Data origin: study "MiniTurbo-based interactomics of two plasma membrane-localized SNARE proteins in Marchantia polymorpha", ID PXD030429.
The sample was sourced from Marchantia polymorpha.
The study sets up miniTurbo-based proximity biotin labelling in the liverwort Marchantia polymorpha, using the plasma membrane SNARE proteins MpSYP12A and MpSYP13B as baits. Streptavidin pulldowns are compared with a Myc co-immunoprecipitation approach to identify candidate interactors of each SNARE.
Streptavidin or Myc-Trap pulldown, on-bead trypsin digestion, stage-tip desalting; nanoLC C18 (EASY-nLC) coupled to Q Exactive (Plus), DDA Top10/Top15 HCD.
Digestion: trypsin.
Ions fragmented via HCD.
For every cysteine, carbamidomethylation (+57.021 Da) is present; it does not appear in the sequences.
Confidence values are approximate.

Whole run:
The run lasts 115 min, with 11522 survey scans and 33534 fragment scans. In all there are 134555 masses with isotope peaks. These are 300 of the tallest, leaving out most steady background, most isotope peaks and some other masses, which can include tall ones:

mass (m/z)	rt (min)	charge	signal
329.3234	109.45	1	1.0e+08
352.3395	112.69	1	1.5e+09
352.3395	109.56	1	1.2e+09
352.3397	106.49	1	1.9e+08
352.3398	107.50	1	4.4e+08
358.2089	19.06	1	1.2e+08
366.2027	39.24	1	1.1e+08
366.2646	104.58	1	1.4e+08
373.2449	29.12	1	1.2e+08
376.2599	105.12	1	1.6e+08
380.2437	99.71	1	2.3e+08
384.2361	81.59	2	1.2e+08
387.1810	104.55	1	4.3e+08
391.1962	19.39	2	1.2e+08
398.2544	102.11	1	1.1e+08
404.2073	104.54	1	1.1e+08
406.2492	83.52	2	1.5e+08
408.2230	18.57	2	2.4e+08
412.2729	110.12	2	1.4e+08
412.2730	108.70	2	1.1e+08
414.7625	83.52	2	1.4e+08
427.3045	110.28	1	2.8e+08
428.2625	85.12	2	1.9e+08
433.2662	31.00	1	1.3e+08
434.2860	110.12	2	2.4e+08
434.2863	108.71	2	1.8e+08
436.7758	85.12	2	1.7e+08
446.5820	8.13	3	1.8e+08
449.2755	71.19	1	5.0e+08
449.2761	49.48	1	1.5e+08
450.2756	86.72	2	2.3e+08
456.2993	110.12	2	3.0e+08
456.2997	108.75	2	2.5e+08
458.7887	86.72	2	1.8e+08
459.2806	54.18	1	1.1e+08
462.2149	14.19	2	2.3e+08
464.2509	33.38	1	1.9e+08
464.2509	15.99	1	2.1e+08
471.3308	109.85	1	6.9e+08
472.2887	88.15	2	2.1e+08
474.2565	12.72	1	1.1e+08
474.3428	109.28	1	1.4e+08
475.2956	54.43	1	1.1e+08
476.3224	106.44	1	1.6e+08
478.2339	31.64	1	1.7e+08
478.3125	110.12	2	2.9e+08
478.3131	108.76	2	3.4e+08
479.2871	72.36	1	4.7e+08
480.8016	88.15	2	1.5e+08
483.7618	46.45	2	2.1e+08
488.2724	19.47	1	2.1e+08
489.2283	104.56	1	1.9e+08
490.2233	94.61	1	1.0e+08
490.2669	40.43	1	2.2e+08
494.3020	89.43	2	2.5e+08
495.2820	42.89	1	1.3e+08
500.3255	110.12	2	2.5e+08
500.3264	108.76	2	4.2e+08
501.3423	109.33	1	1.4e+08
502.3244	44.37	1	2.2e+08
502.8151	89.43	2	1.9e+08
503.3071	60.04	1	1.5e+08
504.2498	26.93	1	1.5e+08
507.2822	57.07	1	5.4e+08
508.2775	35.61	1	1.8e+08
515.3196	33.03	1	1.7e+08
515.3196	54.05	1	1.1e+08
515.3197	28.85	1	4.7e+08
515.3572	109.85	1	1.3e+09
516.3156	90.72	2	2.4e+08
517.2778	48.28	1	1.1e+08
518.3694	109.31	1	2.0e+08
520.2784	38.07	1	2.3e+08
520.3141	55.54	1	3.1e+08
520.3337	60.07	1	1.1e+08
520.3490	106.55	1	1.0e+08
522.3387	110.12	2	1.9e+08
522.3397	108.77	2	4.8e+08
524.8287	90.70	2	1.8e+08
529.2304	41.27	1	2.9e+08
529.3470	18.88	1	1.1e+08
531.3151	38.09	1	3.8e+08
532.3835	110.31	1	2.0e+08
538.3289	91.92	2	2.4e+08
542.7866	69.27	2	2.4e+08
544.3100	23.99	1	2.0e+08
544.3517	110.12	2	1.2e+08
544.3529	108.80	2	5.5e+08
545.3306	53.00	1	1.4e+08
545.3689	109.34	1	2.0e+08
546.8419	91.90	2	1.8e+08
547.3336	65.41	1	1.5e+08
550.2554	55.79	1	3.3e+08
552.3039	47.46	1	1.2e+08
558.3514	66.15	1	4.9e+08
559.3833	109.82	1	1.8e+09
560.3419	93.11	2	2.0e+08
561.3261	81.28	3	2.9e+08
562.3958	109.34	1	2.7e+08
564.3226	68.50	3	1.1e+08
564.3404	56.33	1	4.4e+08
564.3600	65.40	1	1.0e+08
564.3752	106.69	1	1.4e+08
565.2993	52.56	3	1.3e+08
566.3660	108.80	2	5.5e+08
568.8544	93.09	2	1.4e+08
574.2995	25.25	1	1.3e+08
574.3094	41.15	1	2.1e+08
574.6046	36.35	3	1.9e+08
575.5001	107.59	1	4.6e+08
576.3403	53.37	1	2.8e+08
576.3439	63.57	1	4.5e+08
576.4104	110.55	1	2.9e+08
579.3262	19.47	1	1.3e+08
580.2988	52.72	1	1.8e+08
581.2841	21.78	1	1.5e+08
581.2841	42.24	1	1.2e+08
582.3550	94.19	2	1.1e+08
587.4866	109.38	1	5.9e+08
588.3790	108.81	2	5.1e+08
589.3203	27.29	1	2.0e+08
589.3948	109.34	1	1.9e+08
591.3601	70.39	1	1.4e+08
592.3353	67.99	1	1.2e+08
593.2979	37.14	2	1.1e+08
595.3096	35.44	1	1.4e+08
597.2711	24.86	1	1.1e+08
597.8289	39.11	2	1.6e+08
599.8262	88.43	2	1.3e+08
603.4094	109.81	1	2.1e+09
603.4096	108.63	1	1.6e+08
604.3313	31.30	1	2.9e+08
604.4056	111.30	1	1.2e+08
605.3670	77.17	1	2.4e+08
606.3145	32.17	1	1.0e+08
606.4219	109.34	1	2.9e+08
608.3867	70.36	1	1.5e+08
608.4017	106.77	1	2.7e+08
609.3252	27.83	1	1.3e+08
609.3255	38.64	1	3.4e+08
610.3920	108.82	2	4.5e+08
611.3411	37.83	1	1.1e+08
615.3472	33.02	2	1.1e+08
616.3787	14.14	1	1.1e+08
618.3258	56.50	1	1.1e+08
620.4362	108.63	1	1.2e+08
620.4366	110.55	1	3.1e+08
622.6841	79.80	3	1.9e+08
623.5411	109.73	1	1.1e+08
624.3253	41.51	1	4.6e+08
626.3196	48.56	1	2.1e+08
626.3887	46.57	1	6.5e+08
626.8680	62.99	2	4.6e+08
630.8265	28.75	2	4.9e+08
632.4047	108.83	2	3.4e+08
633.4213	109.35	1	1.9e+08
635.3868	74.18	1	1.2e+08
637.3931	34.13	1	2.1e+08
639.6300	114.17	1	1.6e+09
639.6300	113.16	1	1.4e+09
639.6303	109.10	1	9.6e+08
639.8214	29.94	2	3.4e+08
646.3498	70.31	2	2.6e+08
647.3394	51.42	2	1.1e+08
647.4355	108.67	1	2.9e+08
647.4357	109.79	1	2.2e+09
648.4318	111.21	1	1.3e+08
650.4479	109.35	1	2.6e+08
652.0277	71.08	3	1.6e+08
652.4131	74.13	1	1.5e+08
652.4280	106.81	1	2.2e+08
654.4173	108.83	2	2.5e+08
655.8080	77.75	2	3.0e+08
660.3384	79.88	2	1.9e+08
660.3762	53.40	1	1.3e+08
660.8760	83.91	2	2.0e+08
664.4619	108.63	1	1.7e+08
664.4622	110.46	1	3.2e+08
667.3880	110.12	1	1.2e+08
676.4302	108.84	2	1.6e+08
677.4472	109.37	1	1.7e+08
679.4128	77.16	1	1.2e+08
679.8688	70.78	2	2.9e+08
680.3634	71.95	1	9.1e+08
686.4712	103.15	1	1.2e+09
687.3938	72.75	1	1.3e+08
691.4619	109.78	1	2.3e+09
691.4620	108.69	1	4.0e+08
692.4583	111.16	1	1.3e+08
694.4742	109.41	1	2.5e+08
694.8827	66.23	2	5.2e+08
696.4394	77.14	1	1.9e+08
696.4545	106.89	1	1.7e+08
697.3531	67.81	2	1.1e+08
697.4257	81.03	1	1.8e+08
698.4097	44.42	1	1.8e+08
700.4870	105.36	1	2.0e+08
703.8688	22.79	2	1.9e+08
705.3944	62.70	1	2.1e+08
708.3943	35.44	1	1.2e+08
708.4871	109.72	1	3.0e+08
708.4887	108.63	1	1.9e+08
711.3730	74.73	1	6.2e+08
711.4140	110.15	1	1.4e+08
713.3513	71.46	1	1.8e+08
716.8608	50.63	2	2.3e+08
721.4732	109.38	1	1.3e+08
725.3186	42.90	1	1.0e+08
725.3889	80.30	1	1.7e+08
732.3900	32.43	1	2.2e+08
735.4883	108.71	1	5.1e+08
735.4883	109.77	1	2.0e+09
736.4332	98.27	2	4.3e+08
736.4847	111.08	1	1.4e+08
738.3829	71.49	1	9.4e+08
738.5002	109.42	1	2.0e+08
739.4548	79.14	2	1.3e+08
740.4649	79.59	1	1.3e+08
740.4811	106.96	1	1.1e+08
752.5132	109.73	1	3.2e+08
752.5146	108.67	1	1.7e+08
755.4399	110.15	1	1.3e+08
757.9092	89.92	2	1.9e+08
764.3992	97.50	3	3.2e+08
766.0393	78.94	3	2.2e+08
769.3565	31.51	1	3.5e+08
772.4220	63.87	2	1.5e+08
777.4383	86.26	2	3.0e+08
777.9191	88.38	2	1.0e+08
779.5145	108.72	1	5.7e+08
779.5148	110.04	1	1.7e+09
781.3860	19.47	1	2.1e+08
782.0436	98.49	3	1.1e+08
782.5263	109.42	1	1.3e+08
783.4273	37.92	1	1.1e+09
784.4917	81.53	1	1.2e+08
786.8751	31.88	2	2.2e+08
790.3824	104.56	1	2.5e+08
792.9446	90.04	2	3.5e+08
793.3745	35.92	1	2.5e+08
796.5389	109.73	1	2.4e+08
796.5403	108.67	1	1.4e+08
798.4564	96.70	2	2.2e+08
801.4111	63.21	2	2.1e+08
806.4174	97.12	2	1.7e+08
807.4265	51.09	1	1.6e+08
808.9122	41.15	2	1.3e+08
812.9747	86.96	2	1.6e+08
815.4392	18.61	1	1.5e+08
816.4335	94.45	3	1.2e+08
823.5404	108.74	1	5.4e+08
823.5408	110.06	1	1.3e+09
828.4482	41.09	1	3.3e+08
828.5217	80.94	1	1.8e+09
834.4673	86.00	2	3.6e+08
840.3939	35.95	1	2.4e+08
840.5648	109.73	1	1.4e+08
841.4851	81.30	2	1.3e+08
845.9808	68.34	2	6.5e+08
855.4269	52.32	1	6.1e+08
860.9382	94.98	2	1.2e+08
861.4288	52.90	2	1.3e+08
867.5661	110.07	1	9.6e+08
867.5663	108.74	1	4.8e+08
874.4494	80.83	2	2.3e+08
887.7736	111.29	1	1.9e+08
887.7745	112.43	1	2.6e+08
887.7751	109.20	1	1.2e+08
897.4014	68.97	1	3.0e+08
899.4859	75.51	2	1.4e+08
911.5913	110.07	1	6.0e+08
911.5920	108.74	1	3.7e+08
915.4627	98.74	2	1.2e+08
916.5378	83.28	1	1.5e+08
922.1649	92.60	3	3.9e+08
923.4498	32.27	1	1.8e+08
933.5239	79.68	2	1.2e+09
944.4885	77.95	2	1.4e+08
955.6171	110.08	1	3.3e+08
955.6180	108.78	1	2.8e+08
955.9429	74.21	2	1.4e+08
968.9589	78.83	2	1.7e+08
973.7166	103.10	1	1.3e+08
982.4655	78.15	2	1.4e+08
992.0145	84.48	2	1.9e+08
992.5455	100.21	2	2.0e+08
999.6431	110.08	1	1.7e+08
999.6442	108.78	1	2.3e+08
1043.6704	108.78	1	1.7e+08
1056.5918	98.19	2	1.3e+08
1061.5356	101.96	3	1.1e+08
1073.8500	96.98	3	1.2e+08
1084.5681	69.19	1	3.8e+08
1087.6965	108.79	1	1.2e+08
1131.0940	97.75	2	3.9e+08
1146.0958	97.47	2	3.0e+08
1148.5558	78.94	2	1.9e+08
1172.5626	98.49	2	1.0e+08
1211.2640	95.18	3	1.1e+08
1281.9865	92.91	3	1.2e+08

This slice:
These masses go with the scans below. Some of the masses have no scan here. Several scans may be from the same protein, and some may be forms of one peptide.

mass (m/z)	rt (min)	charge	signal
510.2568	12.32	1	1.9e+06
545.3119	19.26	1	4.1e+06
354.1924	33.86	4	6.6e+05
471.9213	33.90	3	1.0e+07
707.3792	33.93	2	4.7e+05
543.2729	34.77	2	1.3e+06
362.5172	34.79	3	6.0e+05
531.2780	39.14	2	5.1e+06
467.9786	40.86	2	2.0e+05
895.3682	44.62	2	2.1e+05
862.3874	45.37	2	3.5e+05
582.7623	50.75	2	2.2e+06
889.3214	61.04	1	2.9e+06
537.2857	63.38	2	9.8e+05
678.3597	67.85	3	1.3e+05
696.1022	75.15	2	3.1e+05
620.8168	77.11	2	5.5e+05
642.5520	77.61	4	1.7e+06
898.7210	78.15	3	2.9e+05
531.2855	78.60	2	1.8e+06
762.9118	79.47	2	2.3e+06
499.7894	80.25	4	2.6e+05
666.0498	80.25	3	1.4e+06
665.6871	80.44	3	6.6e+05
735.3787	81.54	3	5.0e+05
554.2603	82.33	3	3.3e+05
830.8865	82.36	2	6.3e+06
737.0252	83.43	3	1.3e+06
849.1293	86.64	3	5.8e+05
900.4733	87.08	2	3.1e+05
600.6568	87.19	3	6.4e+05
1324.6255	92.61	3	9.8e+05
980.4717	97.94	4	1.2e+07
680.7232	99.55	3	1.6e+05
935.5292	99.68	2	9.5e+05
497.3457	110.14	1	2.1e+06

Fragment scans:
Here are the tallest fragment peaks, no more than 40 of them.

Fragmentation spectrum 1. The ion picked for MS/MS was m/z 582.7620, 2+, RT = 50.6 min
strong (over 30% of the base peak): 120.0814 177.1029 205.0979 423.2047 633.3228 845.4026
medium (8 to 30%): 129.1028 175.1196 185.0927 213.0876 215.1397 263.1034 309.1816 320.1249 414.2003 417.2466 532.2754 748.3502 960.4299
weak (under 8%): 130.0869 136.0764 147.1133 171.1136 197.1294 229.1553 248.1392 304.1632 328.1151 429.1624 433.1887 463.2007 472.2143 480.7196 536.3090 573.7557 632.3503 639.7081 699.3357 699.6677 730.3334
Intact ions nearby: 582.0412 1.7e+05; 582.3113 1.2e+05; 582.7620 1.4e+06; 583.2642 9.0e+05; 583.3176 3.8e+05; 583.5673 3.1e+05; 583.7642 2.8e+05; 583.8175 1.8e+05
Leading candidate: GFDPDTDLER [confident]
Assignments: a2 = 177.1029 | y7 = 845.4026 | F immonium = 120.0814 | b2 = 205.0979 | y7^2 = 423.2047 | y5 = 633.3228 | y6 = 748.3502 | b3 = 320.1249 | y8 = 960.4299 | y3 = 417.2466 | internal DP-CO = 185.0927 | y1 = 175.1196 | internal DP = 213.0876 | y7-H2O^2 = 414.2003 | internal FD = 263.1034 | y4 = 532.2754 | y8^2 = 480.7196 | internal DPDT = 429.1624 | y2 = 304.1632 | internal DPD = 328.1151 | y6-H2O = 730.3334 | precursor-H2O^2 = 573.7557

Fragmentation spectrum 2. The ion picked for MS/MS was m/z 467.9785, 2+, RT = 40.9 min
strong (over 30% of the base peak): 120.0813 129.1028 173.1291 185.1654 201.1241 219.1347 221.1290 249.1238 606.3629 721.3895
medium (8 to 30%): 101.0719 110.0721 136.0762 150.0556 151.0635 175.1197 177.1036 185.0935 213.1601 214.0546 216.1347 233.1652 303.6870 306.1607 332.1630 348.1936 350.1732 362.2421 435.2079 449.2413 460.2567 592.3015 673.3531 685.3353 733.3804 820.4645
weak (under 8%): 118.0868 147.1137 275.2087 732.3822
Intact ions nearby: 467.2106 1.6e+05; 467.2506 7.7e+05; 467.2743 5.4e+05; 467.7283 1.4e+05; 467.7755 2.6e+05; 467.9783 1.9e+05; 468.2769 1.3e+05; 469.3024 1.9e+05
Leading candidate: unknown

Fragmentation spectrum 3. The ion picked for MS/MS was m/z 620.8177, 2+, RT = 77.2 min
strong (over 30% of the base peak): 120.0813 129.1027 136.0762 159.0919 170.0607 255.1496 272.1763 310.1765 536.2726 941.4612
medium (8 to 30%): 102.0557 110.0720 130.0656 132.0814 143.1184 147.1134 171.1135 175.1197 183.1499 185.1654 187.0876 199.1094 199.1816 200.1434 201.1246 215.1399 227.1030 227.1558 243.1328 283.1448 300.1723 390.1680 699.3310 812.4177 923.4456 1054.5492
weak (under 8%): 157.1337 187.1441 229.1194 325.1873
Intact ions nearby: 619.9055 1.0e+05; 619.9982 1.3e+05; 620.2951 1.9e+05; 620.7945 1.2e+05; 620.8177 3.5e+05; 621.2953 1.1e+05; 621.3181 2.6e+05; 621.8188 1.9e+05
Leading candidate: WIELYPEYK [confident]
Assignments: a2 = 272.1763 | y4 = 536.2726 | W immonium = 159.0919 | y7 = 941.4612 | y1-H2O = 129.1027 | Y immonium = 136.0762 | y2 = 310.1765 | internal PE = 227.1030 | internal IE = 243.1328 | y8 = 1054.5492 | internal IE-CO = 215.1399 | y5 = 699.3310 | internal YPE = 390.1680 | y1 = 147.1134 | b2 = 300.1723 | E immonium = 102.0557 | y7-H2O = 923.4456 | y6 = 812.4177 | internal PE-CO = 199.1094

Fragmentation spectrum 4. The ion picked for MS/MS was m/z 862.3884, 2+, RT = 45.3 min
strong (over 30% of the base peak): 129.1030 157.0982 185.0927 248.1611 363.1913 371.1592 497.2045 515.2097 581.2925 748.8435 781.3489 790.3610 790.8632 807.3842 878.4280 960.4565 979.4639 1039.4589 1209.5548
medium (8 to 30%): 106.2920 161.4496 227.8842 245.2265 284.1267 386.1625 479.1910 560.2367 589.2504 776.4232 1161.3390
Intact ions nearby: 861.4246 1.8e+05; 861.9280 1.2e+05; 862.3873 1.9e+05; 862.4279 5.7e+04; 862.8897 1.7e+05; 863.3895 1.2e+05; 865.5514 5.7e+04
Leading candidate: SGPSGETETAPEAFDTK [confident]
Assignments: y7 = 807.3842 | y2 = 248.1611 | y9 = 979.4639 | y11 = 1209.5548 | y15^2 M+1 = 790.8632 | y15-H2O^2 = 781.3489 | internal PS = 185.0927 | y15^2 = 790.3610 | y1-H2O = 129.1030 | b6-H2O = 497.2045 | y8 = 878.4280 | b6 = 515.2097 | internal PSGE = 371.1592 | internal PS-CO = 157.0982 | y5 = 581.2925 | y3 = 363.1913 | internal PEAFD = 560.2367 | b5 = 386.1625

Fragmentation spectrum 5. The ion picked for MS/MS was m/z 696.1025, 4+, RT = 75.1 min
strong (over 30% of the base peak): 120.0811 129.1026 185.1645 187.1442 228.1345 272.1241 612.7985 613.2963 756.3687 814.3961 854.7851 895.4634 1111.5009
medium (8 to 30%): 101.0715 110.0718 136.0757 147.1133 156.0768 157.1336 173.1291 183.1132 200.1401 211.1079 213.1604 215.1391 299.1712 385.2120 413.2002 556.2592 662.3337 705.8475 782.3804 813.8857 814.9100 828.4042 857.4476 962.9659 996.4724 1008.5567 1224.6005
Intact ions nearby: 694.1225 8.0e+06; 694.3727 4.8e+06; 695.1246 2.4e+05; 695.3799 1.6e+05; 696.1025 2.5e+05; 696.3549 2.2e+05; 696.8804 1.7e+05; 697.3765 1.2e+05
Leading candidate: LNAMLKGEPSLDTSVIDNSSEEKFR with an M+1 precursor [probable]
Assignments: b2 = 228.1345 | y10^2 M+1 = 613.2963 | y10^2 = 612.7985 | F immonium = 120.0811 | y9 = 1111.5009 | y13^2 = 756.3687 | y11^2 = 662.3337 | b3 = 299.1712 | y14^2 = 813.8857 | y10 = 1224.6005 | y12^2 = 705.8475 | b2-NH3 = 211.1079 | y9^2 = 556.2592 | b8 = 857.4476 | y8 = 996.4724 | internal PSLD = 413.2002 | a2 = 200.1401

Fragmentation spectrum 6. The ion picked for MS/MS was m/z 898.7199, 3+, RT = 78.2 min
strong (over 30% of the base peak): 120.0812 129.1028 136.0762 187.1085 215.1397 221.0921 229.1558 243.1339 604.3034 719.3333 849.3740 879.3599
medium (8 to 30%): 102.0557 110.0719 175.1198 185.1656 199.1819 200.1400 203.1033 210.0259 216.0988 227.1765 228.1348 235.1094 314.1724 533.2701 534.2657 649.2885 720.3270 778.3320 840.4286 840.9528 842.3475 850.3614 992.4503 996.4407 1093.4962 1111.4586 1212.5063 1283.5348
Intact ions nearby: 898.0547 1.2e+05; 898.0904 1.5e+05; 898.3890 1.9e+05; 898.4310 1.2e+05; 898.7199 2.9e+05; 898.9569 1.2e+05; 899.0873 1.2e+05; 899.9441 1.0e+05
Leading candidate: YGVGNTEDHFMSFNTICDATQER with an M+2 precursor [probable]
Assignments: Y immonium = 136.0762 | y7 = 879.3599 | F immonium = 120.0812 | internal TI = 215.1397 | b2 = 221.0921 | y5 = 604.3034 | y6 = 719.3333 | y13-NH3^2 = 778.3320 | y1 = 175.1198 | b15-NH3^2 = 842.3475 | H immonium = 110.0719 | internal SF = 235.1094 | y4 = 533.2701 | y8 = 992.4503 | y9 = 1093.4962 | E immonium = 102.0557 | internal NT = 216.0988

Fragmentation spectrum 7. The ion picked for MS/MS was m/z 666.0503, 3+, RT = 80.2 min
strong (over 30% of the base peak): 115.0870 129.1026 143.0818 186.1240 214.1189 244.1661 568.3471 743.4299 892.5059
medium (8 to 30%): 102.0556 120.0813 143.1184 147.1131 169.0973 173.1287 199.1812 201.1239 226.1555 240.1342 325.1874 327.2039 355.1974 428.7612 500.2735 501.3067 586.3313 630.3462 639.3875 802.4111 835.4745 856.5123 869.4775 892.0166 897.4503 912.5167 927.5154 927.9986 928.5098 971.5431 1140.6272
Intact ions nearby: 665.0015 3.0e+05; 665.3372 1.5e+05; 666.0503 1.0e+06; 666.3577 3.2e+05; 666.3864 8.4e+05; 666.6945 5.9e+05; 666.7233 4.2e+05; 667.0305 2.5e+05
Leading candidate: NVLKQLESIDIIEKEPK [confident]
Assignments: a2 = 186.1240 | y2 = 244.1661 | b2 = 214.1189 | y1-H2O = 129.1026 | y6 = 743.4299 | y8 = 971.5431 | y5 = 630.3462 | y15^2 = 892.0166 | y10^2 = 586.3313 | y14^2 = 835.4745 | b3 = 327.2039 | y4 = 501.3067 | internal SI = 201.1239 | internal SI-CO = 173.1287 | y7 = 856.5123 | y2-H2O = 226.1555 | b8 = 912.5167 | b10 = 1140.6272 | y1 = 147.1131 | internal IEKE = 500.2735 | E immonium = 102.0556 | y7^2 = 428.7612 | y3-H2O = 355.1974

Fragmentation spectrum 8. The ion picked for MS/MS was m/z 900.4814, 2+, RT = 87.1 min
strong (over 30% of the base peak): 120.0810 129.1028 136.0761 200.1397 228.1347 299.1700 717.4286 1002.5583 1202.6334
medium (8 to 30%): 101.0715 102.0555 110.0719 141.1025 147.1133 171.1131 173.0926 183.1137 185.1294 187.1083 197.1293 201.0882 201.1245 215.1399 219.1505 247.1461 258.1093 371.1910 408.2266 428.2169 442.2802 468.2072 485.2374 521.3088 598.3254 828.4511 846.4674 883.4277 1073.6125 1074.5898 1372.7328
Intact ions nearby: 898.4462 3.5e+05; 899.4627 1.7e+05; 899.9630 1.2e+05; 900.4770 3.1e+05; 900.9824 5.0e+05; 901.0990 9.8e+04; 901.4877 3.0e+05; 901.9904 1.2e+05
Leading candidate: NIAEGIEAGVEPVLNFK [confident]
Assignments: b2 = 228.1347 | a2 = 200.1397 | F immonium = 120.0810 | y6 = 717.4286 | y9 = 1002.5583 | y11 = 1202.6334 | b3 = 299.1700 | y1-H2O = 129.1028 | internal AEG = 258.1093 | y10 = 1073.6125 | y4 = 521.3088 | E immonium = 102.0555 | y3 = 408.2266 | internal AE = 201.0882 | y7 = 846.4674 | y13 = 1372.7328 | b4 = 428.2169 | b5-NH3 = 468.2072 | y1 = 147.1133 | internal PV = 197.1293 | internal IA = 185.1294 | internal IAEG = 371.1910 | internal GI = 171.1131 | internal AE-CO = 173.0926 | y7-H2O = 828.4511 | b6 = 598.3254 | b5 = 485.2374

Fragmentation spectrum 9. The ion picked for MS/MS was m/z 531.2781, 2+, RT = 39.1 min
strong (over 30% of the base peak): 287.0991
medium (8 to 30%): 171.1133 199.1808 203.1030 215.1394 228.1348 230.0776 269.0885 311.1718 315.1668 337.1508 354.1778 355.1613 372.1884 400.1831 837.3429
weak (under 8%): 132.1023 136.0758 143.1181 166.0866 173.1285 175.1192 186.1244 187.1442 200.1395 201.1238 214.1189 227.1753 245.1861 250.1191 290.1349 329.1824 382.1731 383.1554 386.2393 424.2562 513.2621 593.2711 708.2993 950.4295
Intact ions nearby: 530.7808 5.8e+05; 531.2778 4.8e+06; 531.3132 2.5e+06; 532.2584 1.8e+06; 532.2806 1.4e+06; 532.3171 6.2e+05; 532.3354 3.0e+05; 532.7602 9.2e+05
Leading candidate: no peptide assigned

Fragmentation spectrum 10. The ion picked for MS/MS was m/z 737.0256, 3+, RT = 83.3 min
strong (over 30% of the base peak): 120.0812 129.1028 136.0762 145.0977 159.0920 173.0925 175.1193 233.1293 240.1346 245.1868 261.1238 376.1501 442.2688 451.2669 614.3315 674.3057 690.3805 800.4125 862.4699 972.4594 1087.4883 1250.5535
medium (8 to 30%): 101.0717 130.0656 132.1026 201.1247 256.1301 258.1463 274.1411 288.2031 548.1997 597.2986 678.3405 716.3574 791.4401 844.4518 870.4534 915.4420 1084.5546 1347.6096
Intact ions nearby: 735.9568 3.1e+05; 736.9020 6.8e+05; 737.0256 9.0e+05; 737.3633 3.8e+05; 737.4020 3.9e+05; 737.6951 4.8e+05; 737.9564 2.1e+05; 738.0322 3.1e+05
Leading candidate: TATFKELAPYDGDWYYIR [confident]
Assignments: W immonium = 159.0920 | a2 = 145.0977 | y8 = 1087.4883 | b8 = 862.4699 | internal PY-CO = 233.1293 | y4 = 614.3315 | y5 = 800.4125 | b2 = 173.0925 | y7 = 972.4594 | y10^2 = 674.3057 | internal PYD = 376.1501 | Y immonium = 136.0762 | y3 = 451.2669 | y1 = 175.1193 | F immonium = 120.0812 | internal KELA = 442.2688 | y9 = 1250.5535 | internal PY = 261.1238 | internal KE-H2O = 240.1346 | y10 = 1347.6096 | b7 = 791.4401 | internal PYDGD = 548.1997 | y2 = 288.2031 | y6 = 915.4420 | internal KE = 258.1463 | b8-H2O = 844.4518 | b3-H2O = 256.1301 | b3 = 274.1411 | y4-NH3 = 597.2986

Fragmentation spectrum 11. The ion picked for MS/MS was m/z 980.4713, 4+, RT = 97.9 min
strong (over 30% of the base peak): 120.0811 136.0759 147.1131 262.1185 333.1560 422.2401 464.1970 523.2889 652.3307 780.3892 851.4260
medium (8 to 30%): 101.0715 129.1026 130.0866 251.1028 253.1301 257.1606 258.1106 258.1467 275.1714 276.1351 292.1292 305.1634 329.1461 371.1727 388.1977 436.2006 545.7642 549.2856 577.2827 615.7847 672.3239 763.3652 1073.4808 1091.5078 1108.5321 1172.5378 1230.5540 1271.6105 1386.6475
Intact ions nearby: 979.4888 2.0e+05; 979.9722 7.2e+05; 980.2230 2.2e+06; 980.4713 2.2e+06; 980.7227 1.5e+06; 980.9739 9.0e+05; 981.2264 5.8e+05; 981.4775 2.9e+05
Leading candidate: none found

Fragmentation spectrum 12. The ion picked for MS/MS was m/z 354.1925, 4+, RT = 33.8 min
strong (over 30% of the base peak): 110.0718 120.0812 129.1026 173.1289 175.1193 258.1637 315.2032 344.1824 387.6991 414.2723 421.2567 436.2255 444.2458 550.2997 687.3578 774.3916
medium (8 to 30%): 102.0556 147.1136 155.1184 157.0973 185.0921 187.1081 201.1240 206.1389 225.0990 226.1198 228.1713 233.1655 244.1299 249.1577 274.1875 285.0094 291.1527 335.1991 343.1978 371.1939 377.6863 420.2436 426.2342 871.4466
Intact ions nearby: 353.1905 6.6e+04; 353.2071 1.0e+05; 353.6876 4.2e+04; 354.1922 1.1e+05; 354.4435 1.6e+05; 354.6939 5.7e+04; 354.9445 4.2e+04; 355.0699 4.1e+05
Leading candidate: TVKDVPSHEFVR [confident]
Assignments: a2 = 173.1289 | y5^2 = 344.1824 | y7^2 = 436.2255 | y4 = 550.2997 | H immonium = 110.0718 | y6^2 = 387.6991 | y1 = 175.1193 | y3 = 421.2567 | b4 = 444.2458 | y6 = 774.3916 | F immonium = 120.0812 | y5 = 687.3578 | internal SH = 225.0990 | y7^3 = 291.1527 | internal KD = 244.1299 | b2 = 201.1240 | internal PS-CO = 157.0973 | internal VKD = 343.1978 | y2 = 274.1875 | b4-H2O = 426.2342 | E immonium = 102.0556 | internal VK = 228.1713 | y7 = 871.4466 | internal PS = 185.0921

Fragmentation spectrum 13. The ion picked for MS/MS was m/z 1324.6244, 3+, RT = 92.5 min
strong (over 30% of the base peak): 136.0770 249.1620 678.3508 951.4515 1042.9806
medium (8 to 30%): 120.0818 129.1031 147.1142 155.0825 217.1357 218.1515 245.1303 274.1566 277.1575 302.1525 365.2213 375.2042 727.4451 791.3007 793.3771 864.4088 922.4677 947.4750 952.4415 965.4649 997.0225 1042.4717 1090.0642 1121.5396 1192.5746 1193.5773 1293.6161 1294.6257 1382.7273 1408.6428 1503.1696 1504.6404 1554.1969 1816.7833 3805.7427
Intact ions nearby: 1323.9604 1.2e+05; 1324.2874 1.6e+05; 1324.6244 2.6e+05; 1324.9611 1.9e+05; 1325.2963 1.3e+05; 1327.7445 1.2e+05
Leading candidate: YLGPFSARTPSYLKGEFAGDYGWDTAGLSADPESFAK [probable]
Assignments: y6 = 678.3508 | Y immonium = 136.0770 | y9 = 951.4515 | a2 = 249.1620 | y11 = 1121.5396 | F immonium = 120.0818 | y1 = 147.1142 | y7 = 793.3771 | y13 M+1 = 1294.6257 | y1-H2O = 129.1031 | internal PF-CO = 217.1357 | y14 = 1408.6428 | y3 = 365.2213 | y8 = 864.4088 | y2 = 218.1515 | y12 M+1 = 1193.5773 | y12 = 1192.5746 | internal GPF = 302.1525 | y13 = 1293.6161 | internal PF = 245.1303 | internal GP = 155.0825 | b2 = 277.1575

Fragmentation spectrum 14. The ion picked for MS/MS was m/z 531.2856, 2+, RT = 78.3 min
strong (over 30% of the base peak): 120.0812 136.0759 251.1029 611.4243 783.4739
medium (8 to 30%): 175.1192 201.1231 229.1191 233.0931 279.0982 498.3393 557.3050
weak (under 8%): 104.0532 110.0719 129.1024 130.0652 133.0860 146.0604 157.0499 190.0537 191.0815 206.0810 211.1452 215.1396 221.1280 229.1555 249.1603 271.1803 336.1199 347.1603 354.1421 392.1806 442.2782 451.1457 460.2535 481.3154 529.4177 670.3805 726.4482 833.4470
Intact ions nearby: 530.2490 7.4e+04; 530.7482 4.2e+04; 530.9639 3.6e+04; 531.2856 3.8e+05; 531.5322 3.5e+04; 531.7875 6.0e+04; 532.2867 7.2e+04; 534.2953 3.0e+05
Leading candidate: DYGDLPLLR [confident]
Assignments: a2 = 251.1029 | Y immonium = 136.0759 | y7 = 783.4739 | y5 = 611.4243 | y4 = 498.3393 | internal DL-CO = 201.1231 | b2 = 279.0982 | internal DL = 229.1191 | y1 = 175.1192 | y6 = 726.4482 | b3 = 336.1199 | b4 = 451.1457 | y2-NH3 = 271.1803 | y4-NH3 = 481.3154 | internal LP = 211.1452

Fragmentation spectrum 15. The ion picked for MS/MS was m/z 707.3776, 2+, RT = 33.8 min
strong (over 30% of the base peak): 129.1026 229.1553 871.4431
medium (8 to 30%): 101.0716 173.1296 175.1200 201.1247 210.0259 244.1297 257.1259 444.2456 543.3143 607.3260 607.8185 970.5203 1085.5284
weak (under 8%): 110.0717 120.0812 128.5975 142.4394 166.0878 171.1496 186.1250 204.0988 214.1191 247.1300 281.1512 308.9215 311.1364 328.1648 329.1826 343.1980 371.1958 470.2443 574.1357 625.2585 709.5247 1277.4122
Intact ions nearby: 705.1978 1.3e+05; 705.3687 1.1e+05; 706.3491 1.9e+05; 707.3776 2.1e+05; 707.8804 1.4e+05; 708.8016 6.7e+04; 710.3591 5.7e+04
The same neutral mass as scan 12, in a different charge state and at about the same time. Shared peaks include that scan's b2, b4, y1 and y7.
Leading candidate: TVKDVPSHEFVR [probable]
Assignments: y7 = 871.4431 | y10^2 = 607.3260 | a2 = 173.1296 | b2 = 201.1247 | b4 = 444.2456 | y9 = 1085.5284 | y8 = 970.5203 | b5 = 543.3143 | y1 = 175.1200 | internal VKD = 343.1980 | F immonium = 120.0812 | H immonium = 110.0717

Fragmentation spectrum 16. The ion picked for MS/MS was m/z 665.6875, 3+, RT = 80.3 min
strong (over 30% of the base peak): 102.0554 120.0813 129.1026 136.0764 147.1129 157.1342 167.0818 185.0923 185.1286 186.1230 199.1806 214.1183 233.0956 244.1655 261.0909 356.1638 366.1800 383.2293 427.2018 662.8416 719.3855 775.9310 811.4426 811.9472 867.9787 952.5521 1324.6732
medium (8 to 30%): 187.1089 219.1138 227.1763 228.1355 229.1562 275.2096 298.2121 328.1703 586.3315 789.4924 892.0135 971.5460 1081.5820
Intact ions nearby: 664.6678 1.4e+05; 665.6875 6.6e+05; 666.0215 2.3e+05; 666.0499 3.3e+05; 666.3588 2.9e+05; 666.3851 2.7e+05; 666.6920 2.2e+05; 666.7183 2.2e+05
Leading candidate: EMLALINEEYTSNIVKK [confident]
Assignments: y12^2 = 719.3855 | b3-H2O = 356.1638 | a2 = 233.0956 | y1-H2O = 129.1026 | b2 = 261.0909 | internal LA = 185.1286 | y14^2 M+1 = 811.9472 | b4-H2O = 427.2018 | internal LI-CO = 199.1806 | Y immonium = 136.0764 | y11^2 = 662.8416 | a1 = 102.0554 | internal LA-CO = 157.1342 | y1 = 147.1129 | y14^2 = 811.4426 | y13^2 = 775.9310 | y15^2 = 867.9787 | y8 = 952.5521 | y11 = 1324.6732 | y7 = 789.4924 | internal LAL = 298.2121 | internal IN = 228.1355 | y2 = 275.2096 | y9 = 1081.5820 | internal LI = 227.1763

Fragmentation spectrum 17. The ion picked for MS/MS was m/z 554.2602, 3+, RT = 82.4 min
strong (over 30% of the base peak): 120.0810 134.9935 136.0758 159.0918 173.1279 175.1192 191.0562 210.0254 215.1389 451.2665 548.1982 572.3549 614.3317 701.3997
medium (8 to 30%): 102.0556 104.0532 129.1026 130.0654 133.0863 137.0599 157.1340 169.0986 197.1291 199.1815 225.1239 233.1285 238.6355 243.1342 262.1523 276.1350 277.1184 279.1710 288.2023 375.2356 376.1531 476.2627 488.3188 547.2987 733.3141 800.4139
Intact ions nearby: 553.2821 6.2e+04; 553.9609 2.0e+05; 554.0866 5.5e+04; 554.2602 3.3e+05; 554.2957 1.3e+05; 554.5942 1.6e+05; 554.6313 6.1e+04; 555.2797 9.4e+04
Compared with scan 10, the neutral mass is about 548.30 Da lighter. Recurring here: that scan's y1, y2, y3, y4 and y5.
Leading candidate: ELAPYDGDWYYIR [confident]
Assignments: Y immonium = 136.0758 | W immonium = 159.0918 | y3 = 451.2665 | y4 = 614.3317 | y1 = 175.1192 | a2 = 215.1389 | internal PYDGD = 548.1982 | internal PYD = 376.1531 | b2 = 243.1342 | y5 = 800.4139 | y2 = 288.2023 | b2-H2O = 225.1239 | a1 = 102.0556

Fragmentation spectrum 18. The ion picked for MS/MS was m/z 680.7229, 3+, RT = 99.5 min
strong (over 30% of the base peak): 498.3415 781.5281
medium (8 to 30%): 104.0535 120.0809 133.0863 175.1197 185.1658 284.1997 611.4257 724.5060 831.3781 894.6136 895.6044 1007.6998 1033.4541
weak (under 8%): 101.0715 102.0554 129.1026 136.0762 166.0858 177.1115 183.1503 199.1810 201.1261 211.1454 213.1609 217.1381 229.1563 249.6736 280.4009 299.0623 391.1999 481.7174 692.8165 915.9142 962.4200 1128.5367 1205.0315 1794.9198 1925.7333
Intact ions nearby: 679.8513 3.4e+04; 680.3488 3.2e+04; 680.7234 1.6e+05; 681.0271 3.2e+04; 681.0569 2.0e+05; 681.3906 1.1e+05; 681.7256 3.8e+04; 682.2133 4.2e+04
Leading candidate: ASSSEQLQMALIGLLPIIR [confident]
Assignments: y7 = 781.5281 | y4 = 498.3415 | y5 = 611.4257 | y8 = 894.6136 | M immonium = 104.0535 | b10 = 1033.4541 | y6 = 724.5060 | b8 = 831.3781 | y1 = 175.1197 | y9 = 1007.6998 | Q immonium = 101.0715 | internal LP = 211.1454 | b9 = 962.4200 | y4^2 = 249.6736 | b11-H2O = 1128.5367 | internal LP-CO = 183.1503 | E immonium = 102.0554

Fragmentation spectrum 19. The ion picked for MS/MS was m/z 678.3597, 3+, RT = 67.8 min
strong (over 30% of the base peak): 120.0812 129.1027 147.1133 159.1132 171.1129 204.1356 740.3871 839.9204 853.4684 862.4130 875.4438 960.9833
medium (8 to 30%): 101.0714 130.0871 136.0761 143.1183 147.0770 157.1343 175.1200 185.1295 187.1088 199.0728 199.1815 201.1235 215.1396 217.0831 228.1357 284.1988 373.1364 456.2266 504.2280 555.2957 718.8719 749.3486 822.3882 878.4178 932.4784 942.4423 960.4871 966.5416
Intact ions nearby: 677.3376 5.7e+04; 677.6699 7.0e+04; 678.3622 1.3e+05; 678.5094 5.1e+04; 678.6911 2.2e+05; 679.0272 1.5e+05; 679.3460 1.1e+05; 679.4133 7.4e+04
Leading candidate: LGIANQTTMLKGETEEIGK [confident]
Assignments: y1-H2O = 129.1027 | y16^2 = 875.4438 | b2 = 171.1129 | y2 = 204.1356 | y18^2 M+1 = 960.9833 | y15^2 = 839.9204 | y3^2 = 159.1132 | y1 = 147.1133 | y8 = 862.4130 | b3 = 284.1988 | y18^2 = 960.4871 | a2 = 143.1183 | y2-NH3 = 187.1088 | Q immonium = 101.0714 | y13^2 = 718.8719 | y1-NH3 = 130.0871

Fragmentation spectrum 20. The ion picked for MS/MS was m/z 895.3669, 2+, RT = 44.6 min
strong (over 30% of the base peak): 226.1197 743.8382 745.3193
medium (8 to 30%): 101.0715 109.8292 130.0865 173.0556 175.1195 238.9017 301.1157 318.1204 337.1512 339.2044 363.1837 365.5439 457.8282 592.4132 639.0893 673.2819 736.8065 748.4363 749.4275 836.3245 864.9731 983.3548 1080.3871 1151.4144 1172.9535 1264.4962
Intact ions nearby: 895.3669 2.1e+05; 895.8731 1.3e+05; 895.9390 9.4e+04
Leading candidate: GDQPQLADEGADDDMGR [confident]
Assignments: y14^2 = 745.3193 | y11 = 1151.4144 | Q immonium = 101.0715 | y8 = 836.3245 | y12 = 1264.4962 | y10 = 1080.3871 | y3 = 363.1837 | b3 = 301.1157 | y1 = 175.1195 | y14-NH3^2 = 736.8065 | internal PQL = 339.2044 | b2 = 173.0556

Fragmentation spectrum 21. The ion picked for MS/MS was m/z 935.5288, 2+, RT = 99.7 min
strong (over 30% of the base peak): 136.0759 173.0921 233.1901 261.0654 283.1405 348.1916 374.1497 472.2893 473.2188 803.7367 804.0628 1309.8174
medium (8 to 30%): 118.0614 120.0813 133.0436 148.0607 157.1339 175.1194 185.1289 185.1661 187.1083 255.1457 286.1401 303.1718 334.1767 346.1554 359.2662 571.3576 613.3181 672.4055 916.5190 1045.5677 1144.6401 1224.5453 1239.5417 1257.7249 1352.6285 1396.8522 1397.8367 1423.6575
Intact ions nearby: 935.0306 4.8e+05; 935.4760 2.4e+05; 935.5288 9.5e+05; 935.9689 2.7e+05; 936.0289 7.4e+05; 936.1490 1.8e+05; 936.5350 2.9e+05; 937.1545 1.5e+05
Leading candidate: VADVDILVEMLTVPSLR [probable]
Assignments: y4 = 472.2893 | y1 = 175.1194 | y9 = 1045.5677 | y10 = 1144.6401 | y6 = 672.4055 | y11 = 1257.7249 | b3 = 286.1401 | y5 = 571.3576 | b6 = 613.3181

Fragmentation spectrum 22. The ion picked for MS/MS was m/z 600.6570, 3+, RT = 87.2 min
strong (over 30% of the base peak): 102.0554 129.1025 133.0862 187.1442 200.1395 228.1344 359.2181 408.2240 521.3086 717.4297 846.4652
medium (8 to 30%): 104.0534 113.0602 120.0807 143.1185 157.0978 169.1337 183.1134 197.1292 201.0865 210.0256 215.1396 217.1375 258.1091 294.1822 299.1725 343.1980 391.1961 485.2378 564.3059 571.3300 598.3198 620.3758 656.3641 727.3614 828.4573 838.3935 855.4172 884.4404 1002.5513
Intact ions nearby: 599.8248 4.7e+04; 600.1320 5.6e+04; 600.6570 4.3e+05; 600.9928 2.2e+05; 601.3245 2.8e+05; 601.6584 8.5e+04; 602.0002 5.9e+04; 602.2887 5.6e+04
The same neutral mass as scan 8, at another charge and at about the same time. The peaks in common include that scan's b2, b3, b5, b6, y3, y4, y6 and y7.
Leading candidate: NIAEGIEAGVEPVLNFK [confident]
Assignments: y6 = 717.4297 | a2 = 200.1395 | b2 = 228.1344 | E immonium = 102.0554 | y6^2 = 359.2181 | y1-H2O = 129.1025 | y7 = 846.4652 | y4 = 521.3086 | y3 = 408.2240 | b7 = 727.3614 | y7-H2O = 828.4573 | internal PV-CO = 169.1337 | F immonium = 120.0807 | internal AEG = 258.1091 | internal PV = 197.1292 | b9 = 855.4172 | internal GV = 157.0978 | b5 = 485.2378 | y3-NH3 = 391.1961 | y5 = 620.3758 | b9-NH3 = 838.3935 | b6 = 598.3198 | b3 = 299.1725 | internal AE = 201.0865 | y2 = 294.1822

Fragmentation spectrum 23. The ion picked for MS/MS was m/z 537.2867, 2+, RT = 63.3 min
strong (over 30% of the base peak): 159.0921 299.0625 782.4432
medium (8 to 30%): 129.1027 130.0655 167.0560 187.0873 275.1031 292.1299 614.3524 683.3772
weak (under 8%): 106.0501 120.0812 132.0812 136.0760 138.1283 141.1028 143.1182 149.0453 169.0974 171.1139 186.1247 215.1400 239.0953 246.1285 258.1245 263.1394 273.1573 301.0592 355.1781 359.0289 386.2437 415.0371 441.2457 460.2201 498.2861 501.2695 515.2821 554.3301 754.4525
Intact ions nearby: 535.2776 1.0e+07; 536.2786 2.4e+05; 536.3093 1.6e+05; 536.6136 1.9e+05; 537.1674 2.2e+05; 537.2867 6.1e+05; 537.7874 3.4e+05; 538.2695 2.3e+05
Leading candidate: SGKIEVPAWS [confident]
Assignments: W immonium = 159.0921 | b8 = 782.4432 | b6 = 614.3524 | y2 = 292.1299 | internal PAW = 355.1781 | y4 = 460.2201 | internal PA = 169.0974 | a8 = 754.4525 | b5 = 515.2821 | y1 = 106.0501 | b4 = 386.2437 | b3 = 273.1573 | internal AW = 258.1245 | internal GK = 186.1247 | internal PA-CO = 141.1028

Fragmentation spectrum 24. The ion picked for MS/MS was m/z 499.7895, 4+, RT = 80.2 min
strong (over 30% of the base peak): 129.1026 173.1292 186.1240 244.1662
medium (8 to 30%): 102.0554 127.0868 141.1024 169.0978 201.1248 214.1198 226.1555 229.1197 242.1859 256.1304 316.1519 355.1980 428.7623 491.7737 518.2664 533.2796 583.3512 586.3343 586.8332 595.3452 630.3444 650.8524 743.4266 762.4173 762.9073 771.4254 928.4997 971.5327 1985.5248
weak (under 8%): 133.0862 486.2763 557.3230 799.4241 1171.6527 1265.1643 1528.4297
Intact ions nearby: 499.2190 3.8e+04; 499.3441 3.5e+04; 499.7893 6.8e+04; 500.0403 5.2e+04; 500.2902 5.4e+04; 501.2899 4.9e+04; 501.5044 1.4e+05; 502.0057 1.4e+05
The same neutral mass as scan 7, at another charge and at about the same time. Recurring here: that scan's b2, y2, y5, y6, y7^2, y8 and y10^2.
Leading candidate: NVLKQLESIDIIEKEPK [confident]
Assignments: a2 = 186.1240 | y1-H2O = 129.1026 | internal SI-CO = 173.1292 | y2 = 244.1662 | b2 = 214.1198 | E immonium = 102.0554 | y6 = 743.4266 | internal SI = 201.1248 | y7^2 = 428.7623 | y8 = 971.5327 | y13^2 = 771.4254 | y5 = 630.3444 | y11^2 = 650.8524 | y10^2 = 586.3343 | y13-NH3^2 = 762.9073 | b5 = 583.3512 | internal ID = 229.1197 | internal LK = 242.1859 | y2-H2O = 226.1555 | y13-H2O^2 = 762.4173 | internal SID = 316.1519 | y3-H2O = 355.1980 | y14^3 = 557.3230 | y8^2 = 486.2763 | y10 = 1171.6527

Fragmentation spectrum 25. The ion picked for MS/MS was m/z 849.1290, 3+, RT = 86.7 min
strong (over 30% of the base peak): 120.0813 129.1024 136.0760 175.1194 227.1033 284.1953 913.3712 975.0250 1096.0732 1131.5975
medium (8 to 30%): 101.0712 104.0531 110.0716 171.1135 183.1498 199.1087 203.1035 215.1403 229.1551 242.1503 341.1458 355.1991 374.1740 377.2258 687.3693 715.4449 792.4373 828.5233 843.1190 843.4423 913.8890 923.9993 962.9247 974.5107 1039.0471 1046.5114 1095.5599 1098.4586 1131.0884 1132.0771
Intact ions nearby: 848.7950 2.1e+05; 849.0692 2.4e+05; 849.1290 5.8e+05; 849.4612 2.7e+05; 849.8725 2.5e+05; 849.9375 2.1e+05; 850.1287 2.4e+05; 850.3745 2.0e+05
Leading candidate: LGIANQTTMLKGETEEIGKLLER with an M+1 precursor [probable]
Assignments: y20^2 M+1 = 1131.5975 | b3 = 284.1953 | y1 = 175.1194 | y6 = 715.4449 | precursor-NH3^3 = 843.1190 | y19^2 = 1095.5599 | y17^2 = 974.5107 | M immonium = 104.0531 | b2 = 171.1135 | y20^2 = 1131.0884 | y16^2 = 923.9993 | Q immonium = 101.0712 | y7 = 828.5233 | y12^2 = 687.3693 | internal GIA = 242.1503

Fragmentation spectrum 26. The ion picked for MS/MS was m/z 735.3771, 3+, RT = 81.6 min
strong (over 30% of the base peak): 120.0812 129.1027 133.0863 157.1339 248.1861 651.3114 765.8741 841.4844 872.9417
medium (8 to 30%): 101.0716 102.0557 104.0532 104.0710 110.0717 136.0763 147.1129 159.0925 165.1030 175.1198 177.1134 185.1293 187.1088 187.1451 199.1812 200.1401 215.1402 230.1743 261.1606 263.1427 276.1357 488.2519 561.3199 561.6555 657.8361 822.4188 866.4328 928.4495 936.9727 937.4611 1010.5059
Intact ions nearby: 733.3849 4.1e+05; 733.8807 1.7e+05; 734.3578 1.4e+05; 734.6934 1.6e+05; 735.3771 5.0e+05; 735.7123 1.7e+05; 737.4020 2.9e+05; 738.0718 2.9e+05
Leading candidate: AIFQTLSEIESPEEVAERR [probable]
Assignments: F immonium = 120.0812 | y15^2 = 872.9417 | y13^2 = 765.8741 | a2 = 157.1339 | y14^2 = 822.4188 | y17^2 = 1010.5059 | internal FQ = 276.1357 | b2 = 185.1293 | y1 = 175.1198 | y11^2 = 657.8361 | Q immonium = 101.0716 | internal TL = 215.1402 | E immonium = 102.0557 | internal IF = 261.1606 | y16^2 = 936.9727 | internal TL-CO = 187.1451

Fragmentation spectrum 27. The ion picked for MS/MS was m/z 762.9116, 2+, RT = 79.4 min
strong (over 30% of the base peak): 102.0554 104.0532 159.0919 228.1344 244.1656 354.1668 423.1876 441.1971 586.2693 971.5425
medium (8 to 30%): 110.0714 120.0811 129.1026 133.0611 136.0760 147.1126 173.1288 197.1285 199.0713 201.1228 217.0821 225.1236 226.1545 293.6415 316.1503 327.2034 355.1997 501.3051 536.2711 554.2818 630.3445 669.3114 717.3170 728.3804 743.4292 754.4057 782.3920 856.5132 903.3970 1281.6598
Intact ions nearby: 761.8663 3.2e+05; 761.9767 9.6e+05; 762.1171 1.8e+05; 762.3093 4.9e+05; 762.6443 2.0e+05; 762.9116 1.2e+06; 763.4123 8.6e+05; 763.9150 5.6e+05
Compared with scan 24, this peptide measures about 471.32 Da lighter. The peaks in common include that scan's y2, y5, y6 and y8.
Leading candidate: (pyro)-QLESIDIIEKEPK [confident]
Assignments: y2 = 244.1656 | y8 = 971.5425 | E immonium = 102.0554 | b4-H2O = 423.1876 | b4 = 441.1971 | b3 = 354.1668 | b2 = 225.1236 | b5-H2O = 536.2711 | y6 = 743.4292 | y1-H2O = 129.1026 | a2 = 197.1285 | b6 = 669.3114 | y5 = 630.3445 | y4 = 501.3051 | y3-H2O = 355.1997 | internal SID = 316.1503 | y7 = 856.5132 | internal SI-CO = 173.1288 | internal ES-H2O = 199.0713 | y1 = 147.1126 | y2-H2O = 226.1545 | internal ES = 217.0821 | b11 = 1281.6598 | internal SI = 201.1228 | b7 = 782.3920 | b5 = 554.2818 | precursor-NH3^2 = 754.4057

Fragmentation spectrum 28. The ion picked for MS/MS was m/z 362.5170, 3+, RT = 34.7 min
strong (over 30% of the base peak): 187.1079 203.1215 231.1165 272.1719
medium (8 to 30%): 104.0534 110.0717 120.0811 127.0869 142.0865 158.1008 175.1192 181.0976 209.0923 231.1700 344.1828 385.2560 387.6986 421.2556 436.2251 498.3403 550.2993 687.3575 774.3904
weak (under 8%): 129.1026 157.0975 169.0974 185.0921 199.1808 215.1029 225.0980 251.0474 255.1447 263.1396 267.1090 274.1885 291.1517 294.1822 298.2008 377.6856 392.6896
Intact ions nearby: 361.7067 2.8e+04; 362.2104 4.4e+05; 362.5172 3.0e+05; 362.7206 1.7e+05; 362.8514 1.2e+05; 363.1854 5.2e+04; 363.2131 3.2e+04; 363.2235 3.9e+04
Compared with scan 12, this peptide measures about 328.21 Da lighter. Recurring here: scan 12's y3, y4, y5, y5^2, y6, y6^2, y7^2 and y7^3.
Leading candidate: DVPSHEFVR [confident]
Assignments: a2 = 187.1079 | y5^2 = 344.1828 | H immonium = 110.0717 | y4 = 550.2993 | y1 = 175.1192 | y6^2 = 387.6986 | y6 = 774.3904 | y7^2 = 436.2251 | y5 = 687.3575 | y3 = 421.2556 | F immonium = 120.0811 | b2 = 215.1029 | internal PS-CO = 157.0975 | internal SH = 225.0980 | y7^3 = 291.1517 | internal HE = 267.1090 | internal PS = 185.0921 | y2 = 274.1885

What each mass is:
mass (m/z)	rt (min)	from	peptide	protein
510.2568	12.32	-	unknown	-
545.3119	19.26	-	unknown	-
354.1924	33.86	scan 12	TVKDVPSHEFVR	40S ribosomal protein S19 (A0A176W0F6)
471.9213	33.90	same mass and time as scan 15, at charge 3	TVKDVPSHEFVR	40S ribosomal protein S19 (A0A176W0F6)
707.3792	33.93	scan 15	TVKDVPSHEFVR	40S ribosomal protein S19 (A0A176W0F6)
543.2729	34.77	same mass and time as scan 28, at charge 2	DVPSHEFVR	40S ribosomal protein S19 (A0A176W0F6)
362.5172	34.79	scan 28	DVPSHEFVR	40S ribosomal protein S19 (A0A176W0F6)
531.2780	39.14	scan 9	unknown	-
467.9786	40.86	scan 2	unknown	-
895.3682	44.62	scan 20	GDQPQLADEGADDDMGR	AIG1-type G domain-containing protein (A0A176WM66)
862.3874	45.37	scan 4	SGPSGETETAPEAFDTK	4-hydroxy-3-methylbut-2-enyl diphosphate reductase (A0A176WHG2)
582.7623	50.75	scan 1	GFDPDTDLER	4-hydroxy-3-methylbut-2-enyl diphosphate reductase (A0A176WHG2)
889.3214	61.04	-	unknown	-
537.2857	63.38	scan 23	SGKIEVPAWS	40S ribosomal protein S19 (A0A176W0F6)
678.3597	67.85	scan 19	LGIANQTTMLKGETEEIGK	4-hydroxy-3-methylbut-2-enyl diphosphate reductase (A0A176WHG2)
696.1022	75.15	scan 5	LNAMLKGEPSLDTSVIDNSSEEKFR with an M+1 precursor	AIG1-type G domain-containing protein (A0A176WM66)
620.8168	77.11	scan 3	WIELYPEYK	Carboxypeptidase (A0A176VPR0)
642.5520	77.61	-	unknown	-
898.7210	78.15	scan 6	YGVGNTEDHFMSFNTICDATQER with an M+2 precursor	4-hydroxy-3-methylbut-2-enyl diphosphate reductase (A0A176WHG2)
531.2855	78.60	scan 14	DYGDLPLLR	AIG1-type G domain-containing protein (A0A176WM66)
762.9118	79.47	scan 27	(pyro)-QLESIDIIEKEPK	40S ribosomal protein S19 (A0A176W0F6)
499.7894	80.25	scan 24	NVLKQLESIDIIEKEPK	40S ribosomal protein S19 (A0A176W0F6)
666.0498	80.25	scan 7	NVLKQLESIDIIEKEPK	40S ribosomal protein S19 (A0A176W0F6)
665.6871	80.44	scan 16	EMLALINEEYTSNIVKK	4-hydroxy-3-methylbut-2-enyl diphosphate reductase (A0A176WHG2)
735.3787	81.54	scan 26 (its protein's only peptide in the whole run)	AIFQTLSEIESPEEVAERR	S5 DRBM domain-containing protein (A0AAF6B587) (rests on one peptide)
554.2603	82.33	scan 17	ELAPYDGDWYYIR	40S ribosomal protein S19 (A0A176W0F6)
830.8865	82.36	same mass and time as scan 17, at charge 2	ELAPYDGDWYYIR	40S ribosomal protein S19 (A0A176W0F6)
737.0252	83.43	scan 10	TATFKELAPYDGDWYYIR	40S ribosomal protein S19 (A0A176W0F6)
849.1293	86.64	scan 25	LGIANQTTMLKGETEEIGKLLER with an M+1 precursor	4-hydroxy-3-methylbut-2-enyl diphosphate reductase (A0A176WHG2)
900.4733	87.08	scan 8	NIAEGIEAGVEPVLNFK	Carboxypeptidase (A0A176VPR0)
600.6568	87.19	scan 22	NIAEGIEAGVEPVLNFK	Carboxypeptidase (A0A176VPR0)
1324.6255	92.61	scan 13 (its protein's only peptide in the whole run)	YLGPFSARTPSYLKGEFAGDYGWDTAGLSADPESFAK	Chlorophyll a-b binding protein, chloroplastic (A0A176VXC6) (rests on one peptide)
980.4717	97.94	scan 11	unknown	-
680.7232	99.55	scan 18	ASSSEQLQMALIGLLPIIR	AIG1-type G domain-containing protein (A0A176WM66)
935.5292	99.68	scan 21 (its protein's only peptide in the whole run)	VADVDILVEMLTVPSLR	MATH domain-containing protein (A0A176WFE5) (rests on one peptide)
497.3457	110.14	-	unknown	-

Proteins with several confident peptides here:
- Scans 1, 4, 6, 16, 19 and 25: 6 peptides of 4-hydroxy-3-methylbut-2-enyl diphosphate reductase (AXG93_4874s1370, A0A176WHG2). These scans cover residues 59-75, 97-113, 311-343 and 349-371 of its 485 residues.
- Scans 3, 8 and 22: 2 peptides of Carboxypeptidase (AXG93_1405s1010, A0A176VPR0). These scans cover residues 219-227 and 249-265 of its 551 residues.
- Scans 5, 14, 18 and 20: 4 peptides of AIG1-type G domain-containing protein (AXG93_3296s1110, A0A176WM66). These scans cover residues 155-179, 1023-1031, 1265-1281 and 1526-1544 of its 1610 residues.
- Scans 7, 10, 12, 15, 17, 23, 24, 27 and 28: 7 peptides of 40S ribosomal protein S19 (AXG93_1712s1130, A0A176W0F6). These scans cover residues 7-18, 27-36, 41-58 and 104-120 of its 149 residues.